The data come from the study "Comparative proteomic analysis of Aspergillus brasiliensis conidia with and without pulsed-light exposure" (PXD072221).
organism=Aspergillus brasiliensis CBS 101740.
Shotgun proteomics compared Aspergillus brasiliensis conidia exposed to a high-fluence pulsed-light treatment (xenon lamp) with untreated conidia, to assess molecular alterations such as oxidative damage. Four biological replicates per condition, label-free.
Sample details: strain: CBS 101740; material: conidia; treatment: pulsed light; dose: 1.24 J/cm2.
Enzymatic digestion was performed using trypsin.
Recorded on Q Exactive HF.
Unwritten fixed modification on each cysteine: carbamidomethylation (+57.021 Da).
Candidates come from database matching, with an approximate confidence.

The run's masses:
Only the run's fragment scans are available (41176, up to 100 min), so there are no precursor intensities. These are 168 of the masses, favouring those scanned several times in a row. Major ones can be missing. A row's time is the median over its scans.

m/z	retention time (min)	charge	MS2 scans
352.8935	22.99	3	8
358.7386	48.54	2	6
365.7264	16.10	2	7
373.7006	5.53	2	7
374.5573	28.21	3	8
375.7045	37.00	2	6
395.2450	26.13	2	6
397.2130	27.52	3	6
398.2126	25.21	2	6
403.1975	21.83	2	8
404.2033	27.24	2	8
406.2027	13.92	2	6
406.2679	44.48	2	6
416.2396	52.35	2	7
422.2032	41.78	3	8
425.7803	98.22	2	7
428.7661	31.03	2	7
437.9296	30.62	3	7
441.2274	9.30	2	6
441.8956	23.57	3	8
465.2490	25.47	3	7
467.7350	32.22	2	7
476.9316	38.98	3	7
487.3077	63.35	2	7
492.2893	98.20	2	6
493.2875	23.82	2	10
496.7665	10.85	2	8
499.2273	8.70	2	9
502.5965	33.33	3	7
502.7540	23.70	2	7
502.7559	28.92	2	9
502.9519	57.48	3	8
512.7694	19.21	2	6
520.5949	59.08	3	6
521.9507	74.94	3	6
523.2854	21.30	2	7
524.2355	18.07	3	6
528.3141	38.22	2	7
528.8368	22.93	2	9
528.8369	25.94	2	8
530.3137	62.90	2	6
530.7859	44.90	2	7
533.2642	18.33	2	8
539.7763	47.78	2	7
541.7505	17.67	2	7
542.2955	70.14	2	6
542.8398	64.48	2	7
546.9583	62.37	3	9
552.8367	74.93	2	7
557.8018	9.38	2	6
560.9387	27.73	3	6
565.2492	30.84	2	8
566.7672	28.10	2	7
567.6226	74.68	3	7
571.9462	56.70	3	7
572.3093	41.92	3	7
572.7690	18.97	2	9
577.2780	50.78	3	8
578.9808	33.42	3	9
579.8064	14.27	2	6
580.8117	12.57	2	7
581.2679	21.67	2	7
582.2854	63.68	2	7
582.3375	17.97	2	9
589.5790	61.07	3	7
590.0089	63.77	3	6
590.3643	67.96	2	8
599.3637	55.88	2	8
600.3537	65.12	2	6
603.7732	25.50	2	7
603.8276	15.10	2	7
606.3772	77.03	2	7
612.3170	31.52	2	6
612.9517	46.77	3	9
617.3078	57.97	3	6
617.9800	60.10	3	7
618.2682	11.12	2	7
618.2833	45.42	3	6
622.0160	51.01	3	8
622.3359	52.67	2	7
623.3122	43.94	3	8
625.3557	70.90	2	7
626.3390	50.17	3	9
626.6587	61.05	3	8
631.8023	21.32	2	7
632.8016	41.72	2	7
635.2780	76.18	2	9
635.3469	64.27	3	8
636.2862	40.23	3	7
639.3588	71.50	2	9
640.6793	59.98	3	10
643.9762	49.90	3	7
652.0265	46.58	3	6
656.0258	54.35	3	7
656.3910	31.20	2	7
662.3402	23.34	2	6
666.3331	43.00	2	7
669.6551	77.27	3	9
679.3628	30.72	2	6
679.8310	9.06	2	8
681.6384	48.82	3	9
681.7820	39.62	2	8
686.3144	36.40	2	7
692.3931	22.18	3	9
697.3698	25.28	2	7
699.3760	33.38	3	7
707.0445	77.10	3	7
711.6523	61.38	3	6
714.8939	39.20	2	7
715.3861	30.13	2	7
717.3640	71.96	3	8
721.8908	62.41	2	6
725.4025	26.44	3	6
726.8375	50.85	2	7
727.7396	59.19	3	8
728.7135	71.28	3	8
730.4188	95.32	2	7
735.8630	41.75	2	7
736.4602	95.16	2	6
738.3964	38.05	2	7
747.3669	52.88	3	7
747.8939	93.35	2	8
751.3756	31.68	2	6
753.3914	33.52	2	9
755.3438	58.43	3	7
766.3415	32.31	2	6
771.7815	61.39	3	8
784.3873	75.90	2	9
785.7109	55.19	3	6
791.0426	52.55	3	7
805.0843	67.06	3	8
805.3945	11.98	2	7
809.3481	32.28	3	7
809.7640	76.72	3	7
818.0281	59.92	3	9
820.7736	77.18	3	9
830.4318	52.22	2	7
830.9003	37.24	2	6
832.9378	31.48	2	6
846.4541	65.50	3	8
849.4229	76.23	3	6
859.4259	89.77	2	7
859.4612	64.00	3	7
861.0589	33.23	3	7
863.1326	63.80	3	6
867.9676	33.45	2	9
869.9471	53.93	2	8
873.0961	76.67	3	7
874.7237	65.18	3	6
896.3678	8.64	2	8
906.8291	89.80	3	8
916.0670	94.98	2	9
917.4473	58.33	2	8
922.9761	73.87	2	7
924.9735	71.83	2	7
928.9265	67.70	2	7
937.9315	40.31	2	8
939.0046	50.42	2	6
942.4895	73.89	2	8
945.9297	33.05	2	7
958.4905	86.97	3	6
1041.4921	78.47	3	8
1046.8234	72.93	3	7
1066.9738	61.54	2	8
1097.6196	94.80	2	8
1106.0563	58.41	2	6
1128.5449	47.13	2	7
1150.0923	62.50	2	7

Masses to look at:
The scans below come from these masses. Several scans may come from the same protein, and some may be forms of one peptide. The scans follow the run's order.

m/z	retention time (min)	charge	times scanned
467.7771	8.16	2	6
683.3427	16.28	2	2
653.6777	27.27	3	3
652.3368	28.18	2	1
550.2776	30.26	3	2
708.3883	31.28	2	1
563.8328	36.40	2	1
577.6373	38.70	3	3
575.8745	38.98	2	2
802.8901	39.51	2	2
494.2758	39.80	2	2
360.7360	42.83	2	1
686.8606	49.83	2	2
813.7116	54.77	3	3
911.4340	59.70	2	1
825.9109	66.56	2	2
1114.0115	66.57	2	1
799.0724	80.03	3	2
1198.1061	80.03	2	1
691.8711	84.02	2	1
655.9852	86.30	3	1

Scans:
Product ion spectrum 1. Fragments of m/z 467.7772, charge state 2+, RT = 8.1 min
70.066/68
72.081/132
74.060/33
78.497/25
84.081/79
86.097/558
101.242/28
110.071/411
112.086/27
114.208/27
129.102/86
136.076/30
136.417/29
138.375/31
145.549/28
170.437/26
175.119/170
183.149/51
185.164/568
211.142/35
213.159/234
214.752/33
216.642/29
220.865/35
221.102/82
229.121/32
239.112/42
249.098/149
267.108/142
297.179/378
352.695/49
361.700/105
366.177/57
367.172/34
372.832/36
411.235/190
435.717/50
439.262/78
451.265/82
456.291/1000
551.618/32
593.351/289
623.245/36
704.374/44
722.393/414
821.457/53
Likeliest peptide: not identified

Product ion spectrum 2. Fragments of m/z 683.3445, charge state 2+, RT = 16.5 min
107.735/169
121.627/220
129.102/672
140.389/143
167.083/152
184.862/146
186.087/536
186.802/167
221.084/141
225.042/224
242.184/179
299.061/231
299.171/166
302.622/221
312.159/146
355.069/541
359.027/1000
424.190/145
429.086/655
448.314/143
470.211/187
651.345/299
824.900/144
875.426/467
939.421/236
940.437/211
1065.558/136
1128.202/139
Likeliest peptide: ANLKPM[Oxidation]DSFAQK
Match probability: 90%
Protein: Rieske domain-containing protein (ASPBRDRAFT_43625, A0A1L9UKJ0)
Fragment annotation: y8 at 939.421, y8++ at 470.211, b2 at 186.087, b3 at 299.171, y1-H2O at 129.102, y8-CH4SO at 875.426, precursor-CH4SO++ at 651.345

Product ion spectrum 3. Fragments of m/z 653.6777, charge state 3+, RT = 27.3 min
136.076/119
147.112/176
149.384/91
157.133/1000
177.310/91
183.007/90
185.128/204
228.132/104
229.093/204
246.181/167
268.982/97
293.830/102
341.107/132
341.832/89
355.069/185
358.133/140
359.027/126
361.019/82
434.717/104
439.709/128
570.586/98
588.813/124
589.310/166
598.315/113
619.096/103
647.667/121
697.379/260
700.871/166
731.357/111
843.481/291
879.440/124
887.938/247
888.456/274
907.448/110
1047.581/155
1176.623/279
Likeliest peptide: AINNEQLEGFPKKDEVK
Match probability: 90%
Protein: ABC transporter domain-containing protein (ASPBRDRAFT_29354, A0A1L9UKX1)
Fragment annotation: y1 at 147.112, y2 at 246.181, y7 at 843.481, y9 at 1047.581, y10 at 1176.623, y10++ at 588.813, b2 at 185.128, y12-NH3++ at 700.871, y15-NH3++ at 879.440, a2 at 157.133, precursor-H2O+++ at 647.667, int IN at 228.132, int NN at 229.093, int NNE at 358.133, int PKKDE at 598.315, y10++ isotope at 589.310

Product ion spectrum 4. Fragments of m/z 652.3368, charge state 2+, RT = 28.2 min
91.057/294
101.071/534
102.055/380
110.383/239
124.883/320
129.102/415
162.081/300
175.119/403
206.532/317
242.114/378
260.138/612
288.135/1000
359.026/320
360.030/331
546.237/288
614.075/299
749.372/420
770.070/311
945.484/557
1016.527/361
Likeliest peptide: TWAPVQTTNTGK
Match probability: 90%
Protein: Actin binding protein (ASPBRDRAFT_49283, A0A1L9U2R1)
Fragment annotation: y7 at 749.372, y9 at 945.484, y10 at 1016.527, b2 at 288.135, y1-H2O at 129.102, a2 at 260.138, imm. Q at 101.071

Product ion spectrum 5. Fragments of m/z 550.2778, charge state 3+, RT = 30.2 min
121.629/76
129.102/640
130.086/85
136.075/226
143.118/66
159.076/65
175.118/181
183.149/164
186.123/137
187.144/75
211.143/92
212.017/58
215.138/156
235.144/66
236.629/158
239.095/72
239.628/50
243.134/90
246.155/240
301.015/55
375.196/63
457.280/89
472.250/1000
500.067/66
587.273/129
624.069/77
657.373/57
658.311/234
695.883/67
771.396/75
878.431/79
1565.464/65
Likeliest peptide: LEKNYETLADPEAR
Match probability: 99%
Protein: ABC transporter domain-containing protein (ASPBRDRAFT_29354, A0A1L9UKX1)
Fragment annotation: y1 at 175.118, y2 at 246.155, y3 at 375.196, y4 at 472.250, y4++ at 236.629, y5 at 587.273, y6 at 658.311, y7 at 771.396, b2 at 243.134, b7 at 878.431, a2 at 215.138, imm. Y at 136.075

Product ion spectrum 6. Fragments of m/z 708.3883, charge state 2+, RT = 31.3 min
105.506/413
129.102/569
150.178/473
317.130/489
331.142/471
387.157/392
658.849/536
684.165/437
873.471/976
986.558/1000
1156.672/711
Likeliest peptide: VCGLIVNKDIER
Match probability: 90%
Protein: ABC transporter domain-containing protein (ASPBRDRAFT_29354, A0A1L9UKX1)
Fragment annotation: y7 at 873.471, y8 at 986.558, y10 at 1156.672, y11++ at 658.849, b3 at 317.130, int CGL at 331.142

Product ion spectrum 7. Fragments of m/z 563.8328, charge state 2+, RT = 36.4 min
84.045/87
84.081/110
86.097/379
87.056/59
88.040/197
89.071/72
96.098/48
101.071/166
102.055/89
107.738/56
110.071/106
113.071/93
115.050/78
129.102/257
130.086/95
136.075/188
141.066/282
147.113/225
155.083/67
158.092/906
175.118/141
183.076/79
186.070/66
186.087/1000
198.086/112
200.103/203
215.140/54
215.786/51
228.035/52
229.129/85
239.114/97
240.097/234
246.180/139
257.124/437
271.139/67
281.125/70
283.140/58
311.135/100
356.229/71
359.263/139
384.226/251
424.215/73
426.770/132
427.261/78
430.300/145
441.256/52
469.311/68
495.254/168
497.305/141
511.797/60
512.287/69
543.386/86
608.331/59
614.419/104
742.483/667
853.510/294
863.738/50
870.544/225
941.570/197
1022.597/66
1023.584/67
Likeliest peptide: NAAQGAALAIVK
Match probability: 99%
Protein: ABC transporter domain-containing protein (ASPBRDRAFT_29354, A0A1L9UKX1)
Fragment annotation: y1 at 147.113, y2 at 246.180, y3 at 359.263, y4 at 430.300, y5 at 543.386, y6 at 614.419, y8 at 742.483, y9 at 870.544, y10 at 941.570, b2 at 186.087, b3 at 257.124, y1-H2O at 129.102, y1-NH3 at 130.086, y9-NH3 at 853.510, y9-NH3++ at 427.261, b3-H2O at 239.114, b3-NH3 at 240.097, a1 at 87.056, a2 at 158.092, a3 at 229.129, int AQ at 200.103, int AAQ at 271.139, imm. Q-NH3 at 84.045, imm. K-NH3 at 84.081, imm. L/I at 86.097, imm. Q at 101.071

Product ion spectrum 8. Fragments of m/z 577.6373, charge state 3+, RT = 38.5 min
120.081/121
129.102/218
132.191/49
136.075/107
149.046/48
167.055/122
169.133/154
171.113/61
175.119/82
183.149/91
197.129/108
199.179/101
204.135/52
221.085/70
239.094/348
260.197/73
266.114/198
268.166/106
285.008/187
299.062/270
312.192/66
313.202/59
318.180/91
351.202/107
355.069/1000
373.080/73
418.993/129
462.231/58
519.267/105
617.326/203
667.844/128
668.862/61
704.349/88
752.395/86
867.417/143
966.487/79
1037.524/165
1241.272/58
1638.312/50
Likeliest peptide: EGPLTPVAVYKDEQGK
Match probability: 90%
Protein: Rieske domain-containing protein (ASPBRDRAFT_43625, A0A1L9UKJ0)
Fragment annotation: y2 at 204.135, y6 at 704.349, y7 at 867.417, y8 at 966.487, y9 at 1037.524, y9++ at 519.267, y11++ at 617.326, y12++ at 667.844, y1-H2O at 129.102, b3-H2O at 266.114, int GPL at 268.166, int PLT at 312.192, imm. Y at 136.075

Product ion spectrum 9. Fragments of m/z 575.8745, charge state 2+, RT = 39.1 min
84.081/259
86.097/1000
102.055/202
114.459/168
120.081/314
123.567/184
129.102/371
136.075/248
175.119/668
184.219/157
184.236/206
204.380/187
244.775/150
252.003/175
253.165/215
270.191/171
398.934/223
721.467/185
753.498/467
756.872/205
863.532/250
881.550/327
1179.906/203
Likeliest peptide: IRQPLLAALR
Match probability: 99%
Protein: PCI domain-containing protein (ASPBRDRAFT_112510, A0A1L9V346)
Fragment annotation: y1 at 175.119, y7 at 753.498, y8 at 881.550, b2 at 270.191, b6 at 721.467, b8 at 863.532, b2-NH3 at 253.165, imm. L/I at 86.097

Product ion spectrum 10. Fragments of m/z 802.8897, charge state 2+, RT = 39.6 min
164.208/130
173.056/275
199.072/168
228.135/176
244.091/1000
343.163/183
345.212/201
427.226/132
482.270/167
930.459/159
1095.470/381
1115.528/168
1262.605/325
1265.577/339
Likeliest peptide: DGAVFADQATFHPTK
Match probability: 90%
Protein: Rieske domain-containing protein (ASPBRDRAFT_43625, A0A1L9UKJ0)
Fragment annotation: y3 at 345.212, y4 at 482.270, y10 at 1115.528, y11 at 1262.605, b2 at 173.056, b3 at 244.091, b4 at 343.163, int GAV at 228.135

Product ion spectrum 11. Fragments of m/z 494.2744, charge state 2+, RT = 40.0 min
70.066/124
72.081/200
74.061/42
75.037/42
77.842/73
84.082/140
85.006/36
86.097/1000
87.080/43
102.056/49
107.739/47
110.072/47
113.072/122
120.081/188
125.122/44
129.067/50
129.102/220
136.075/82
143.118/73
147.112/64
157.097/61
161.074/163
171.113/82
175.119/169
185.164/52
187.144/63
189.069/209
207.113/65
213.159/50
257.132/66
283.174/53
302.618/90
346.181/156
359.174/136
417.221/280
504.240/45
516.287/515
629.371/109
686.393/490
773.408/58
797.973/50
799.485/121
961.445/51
Likeliest peptide: GMIGIVAGGGR
Match probability: 99%
Protein: Uncharacterized protein (ASPBRDRAFT_159519, A0A1L9UAI3)
Fragment annotation: y1 at 175.119, y4 at 346.181, y5 at 417.221, y6 at 516.287, y7 at 629.371, y8 at 686.393, y9 at 799.485, b2 at 189.069, b4 at 359.174, a2 at 161.074, int AG at 129.067, int IG-CO at 143.118, int IG at 171.113, int IV-CO at 185.164, int IV at 213.159, imm. V at 72.081, imm. L/I at 86.097

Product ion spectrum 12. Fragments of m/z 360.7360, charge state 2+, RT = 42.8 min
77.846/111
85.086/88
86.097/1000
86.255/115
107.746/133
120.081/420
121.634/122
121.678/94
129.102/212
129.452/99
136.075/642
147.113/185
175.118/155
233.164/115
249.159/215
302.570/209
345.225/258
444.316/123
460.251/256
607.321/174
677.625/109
Likeliest peptide: unidentified

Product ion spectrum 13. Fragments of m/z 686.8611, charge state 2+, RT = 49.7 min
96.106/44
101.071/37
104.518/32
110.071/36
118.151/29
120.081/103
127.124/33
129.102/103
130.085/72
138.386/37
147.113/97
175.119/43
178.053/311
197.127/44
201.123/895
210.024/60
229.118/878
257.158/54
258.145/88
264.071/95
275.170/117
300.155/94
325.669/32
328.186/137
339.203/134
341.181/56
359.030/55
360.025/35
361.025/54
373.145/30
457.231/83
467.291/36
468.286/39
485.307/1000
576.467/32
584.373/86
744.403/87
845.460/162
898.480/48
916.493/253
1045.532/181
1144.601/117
Likeliest peptide: DIVEATCVPLQK
Match probability: 99%
Protein: Rieske domain-containing protein (ASPBRDRAFT_43625, A0A1L9UKJ0)
Fragment annotation: y1 at 147.113, y2 at 275.170, y4 at 485.307, y5 at 584.373, y6 at 744.403, y7 at 845.460, y8 at 916.493, y9 at 1045.532, y10 at 1144.601, b2 at 229.118, b3 at 328.186, b4 at 457.231, y1-H2O at 129.102, y1-NH3 at 130.085, y2-H2O at 257.158, y2-NH3 at 258.145, y4-NH3 at 468.286, y8-H2O at 898.480, a2 at 201.123, int VP at 197.127, int VEA at 300.155, int PLQ at 339.203, imm. Q at 101.071

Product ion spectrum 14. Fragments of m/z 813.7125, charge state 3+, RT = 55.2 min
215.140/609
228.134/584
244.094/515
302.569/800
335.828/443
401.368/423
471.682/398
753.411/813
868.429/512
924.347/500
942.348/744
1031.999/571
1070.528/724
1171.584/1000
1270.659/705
Likeliest peptide: M[Oxidation]M[Oxidation]SSSESGLVQVTTTDGYTITAK
Match probability: 90%
Protein: Rieske domain-containing protein (ASPBRDRAFT_43625, A0A1L9UKJ0)
Fragment annotation: y7 at 753.411, y8 at 868.429, y10 at 1070.528, y11 at 1171.584, y12 at 1270.659, b9 at 942.348, b9-H2O at 924.347, int TI at 215.140, int VQ at 228.134

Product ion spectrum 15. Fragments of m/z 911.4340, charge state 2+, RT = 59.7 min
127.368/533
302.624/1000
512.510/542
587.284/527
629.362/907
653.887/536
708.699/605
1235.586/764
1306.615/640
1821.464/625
Likeliest peptide: VGDPFADDTFQGPQVTK
Match probability: 60%
Protein: Aldehyde dehydrogenase domain-containing protein (ASPBRDRAFT_128087, A0A1L9UHJ6), if the peptide is right
Fragment annotation: y6 at 629.362, y11 at 1235.586, y12 at 1306.615, b6 at 587.284

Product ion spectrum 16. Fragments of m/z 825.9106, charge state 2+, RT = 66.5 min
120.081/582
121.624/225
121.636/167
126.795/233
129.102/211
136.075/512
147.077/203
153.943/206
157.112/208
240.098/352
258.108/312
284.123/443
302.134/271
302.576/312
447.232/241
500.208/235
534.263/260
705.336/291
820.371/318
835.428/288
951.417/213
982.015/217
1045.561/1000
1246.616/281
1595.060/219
Likeliest peptide: EQFNSPITSLSGGWK
Match probability: 90%
Protein: ABC transporter domain-containing protein (ASPBRDRAFT_29354, A0A1L9UKX1)
Fragment annotation: y4 at 447.232, y5 at 534.263, y8 at 835.428, y10 at 1045.561, b2 at 258.108, y1-H2O at 129.102, b2-H2O at 240.098, imm. F at 120.081

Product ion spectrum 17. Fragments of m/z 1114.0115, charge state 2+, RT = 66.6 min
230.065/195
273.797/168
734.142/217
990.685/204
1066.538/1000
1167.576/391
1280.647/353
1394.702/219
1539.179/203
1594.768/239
Likeliest peptide: TSAEDEEANLTPNQYFEIR
Match probability: 90%
Protein: Lysine--tRNA ligase (ASPBRDRAFT_36867, A0A1L9V152)
Fragment annotation: y8 at 1066.538, y9 at 1167.576, y10 at 1280.647, y11 at 1394.702, y13 at 1594.768

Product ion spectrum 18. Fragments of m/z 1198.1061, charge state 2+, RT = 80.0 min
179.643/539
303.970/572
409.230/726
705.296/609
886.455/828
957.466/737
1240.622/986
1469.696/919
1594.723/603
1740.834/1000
Likeliest peptide: LIADEITGIDNPWASLYNPHR
Match probability: 90%
Protein: Rieske domain-containing protein (ASPBRDRAFT_43625, A0A1L9UKJ0)
Fragment annotation: y3 at 409.230, y7 at 886.455, y10 at 1240.622, y12 at 1469.696, y15 at 1740.834

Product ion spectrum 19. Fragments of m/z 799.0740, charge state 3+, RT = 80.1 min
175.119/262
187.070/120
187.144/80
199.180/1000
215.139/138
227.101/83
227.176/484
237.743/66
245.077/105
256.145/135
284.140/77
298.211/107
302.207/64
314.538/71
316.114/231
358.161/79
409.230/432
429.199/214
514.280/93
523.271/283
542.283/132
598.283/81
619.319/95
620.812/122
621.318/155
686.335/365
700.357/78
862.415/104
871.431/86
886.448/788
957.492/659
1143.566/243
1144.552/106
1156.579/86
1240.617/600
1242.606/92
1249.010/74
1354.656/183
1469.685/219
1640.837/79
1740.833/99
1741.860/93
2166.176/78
Same neutral mass as scan 18, in a different charge state and at about the same time. The peaks in common include scan 18's y3, y7, y10, y12 and y15.
Likeliest peptide: LIADEITGIDNPWASLYNPHR
Match probability: 99%
Protein: Rieske domain-containing protein (ASPBRDRAFT_43625, A0A1L9UKJ0)
Fragment annotation: y1 at 175.119, y3 at 409.230, y4 at 523.271, y5 at 686.335, y7 at 886.448, y8 at 957.492, y9 at 1143.566, y10 at 1240.617, y10++ at 620.812, y11 at 1354.656, y12 at 1469.685, y15 at 1740.833, b2 at 227.176, b3 at 298.211, b5 at 542.283, y15-NH3++ at 862.415, a2 at 199.180, int AD at 187.070, int IT-CO at 187.144, int IT at 215.139, int DE at 245.077, int PW-CO at 256.145, int PW at 284.140, int ADE at 316.114, int DEI at 358.161, int IADE at 429.199, y10++ isotope at 621.318

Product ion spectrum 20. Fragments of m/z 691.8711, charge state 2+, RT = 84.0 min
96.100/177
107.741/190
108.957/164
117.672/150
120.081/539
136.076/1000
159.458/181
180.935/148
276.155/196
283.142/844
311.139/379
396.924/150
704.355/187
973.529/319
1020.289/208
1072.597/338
Likeliest peptide: YFVGVLEWLEK
Match probability: 90%
Protein: Rieske domain-containing protein (ASPBRDRAFT_43625, A0A1L9UKJ0)
Fragment annotation: y2 at 276.155, y5 at 704.355, y8 at 973.529, y9 at 1072.597, b2 at 311.139, a2 at 283.142, imm. F at 120.081, imm. Y at 136.076

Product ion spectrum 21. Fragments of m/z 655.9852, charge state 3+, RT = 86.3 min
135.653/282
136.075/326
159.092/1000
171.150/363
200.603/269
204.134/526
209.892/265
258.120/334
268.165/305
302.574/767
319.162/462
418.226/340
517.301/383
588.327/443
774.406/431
Likeliest peptide: EFTENLTEEVWAVVDGK
Match probability: 90%
Protein: ABC transporter domain-containing protein (ASPBRDRAFT_29354, A0A1L9UKX1)
Fragment annotation: y2 at 204.134, y3 at 319.162, y4 at 418.226, y5 at 517.301, y6 at 588.327, y7 at 774.406, int WA at 258.120, imm. W at 159.092

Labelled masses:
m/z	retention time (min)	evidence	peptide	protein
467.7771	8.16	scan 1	unassigned	-
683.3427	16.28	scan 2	ANLKPM[Oxidation]DSFAQK	Rieske domain-containing protein (A0A1L9UKJ0)
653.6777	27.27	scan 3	AINNEQLEGFPKKDEVK	ABC transporter domain-containing protein (A0A1L9UKX1)
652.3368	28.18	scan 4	TWAPVQTTNTGK	Actin binding protein (A0A1L9U2R1)
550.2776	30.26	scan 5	LEKNYETLADPEAR	ABC transporter domain-containing protein (A0A1L9UKX1)
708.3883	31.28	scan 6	VCGLIVNKDIER	ABC transporter domain-containing protein (A0A1L9UKX1)
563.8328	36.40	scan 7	NAAQGAALAIVK	ABC transporter domain-containing protein (A0A1L9UKX1)
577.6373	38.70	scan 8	EGPLTPVAVYKDEQGK	Rieske domain-containing protein (A0A1L9UKJ0)
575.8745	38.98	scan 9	IRQPLLAALR	PCI domain-containing protein (A0A1L9V346)
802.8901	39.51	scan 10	DGAVFADQATFHPTK	Rieske domain-containing protein (A0A1L9UKJ0)
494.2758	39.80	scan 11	GMIGIVAGGGR	Uncharacterized protein (A0A1L9UAI3)
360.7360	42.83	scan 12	unassigned	-
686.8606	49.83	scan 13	DIVEATCVPLQK	Rieske domain-containing protein (A0A1L9UKJ0)
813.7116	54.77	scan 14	M[Oxidation]M[Oxidation]SSSESGLVQVTTTDGYTITAK	Rieske domain-containing protein (A0A1L9UKJ0)
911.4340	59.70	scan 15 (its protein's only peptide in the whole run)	VGDPFADDTFQGPQVTK (uncertain)	Aldehyde dehydrogenase domain-containing protein (A0A1L9UHJ6), if the peptide is right (rests on one peptide)
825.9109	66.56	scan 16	EQFNSPITSLSGGWK	ABC transporter domain-containing protein (A0A1L9UKX1)
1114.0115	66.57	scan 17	TSAEDEEANLTPNQYFEIR	Lysine--tRNA ligase (A0A1L9V152)
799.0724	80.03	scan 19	LIADEITGIDNPWASLYNPHR	Rieske domain-containing protein (A0A1L9UKJ0)
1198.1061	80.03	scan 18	LIADEITGIDNPWASLYNPHR	Rieske domain-containing protein (A0A1L9UKJ0)
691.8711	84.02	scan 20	YFVGVLEWLEK	Rieske domain-containing protein (A0A1L9UKJ0)
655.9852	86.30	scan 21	EFTENLTEEVWAVVDGK	ABC transporter domain-containing protein (A0A1L9UKX1)

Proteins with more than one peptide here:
- Scans 2, 8, 10, 13, 14, 18, 19 and 20: 7 peptides of Rieske domain-containing protein (ASPBRDRAFT_43625, A0A1L9UKJ0). These scans cover residues 189-214, 226-260, 393-413, 459-474 and 520-531 of its 539 residues.
- Scans 3, 5, 6, 7, 16 and 21: 6 peptides of ABC transporter domain-containing protein (ASPBRDRAFT_29354, A0A1L9UKX1). These scans cover residues 125-136, 214-225, 311-324, 493-509, 558-572 and 977-993 of its 1064 residues.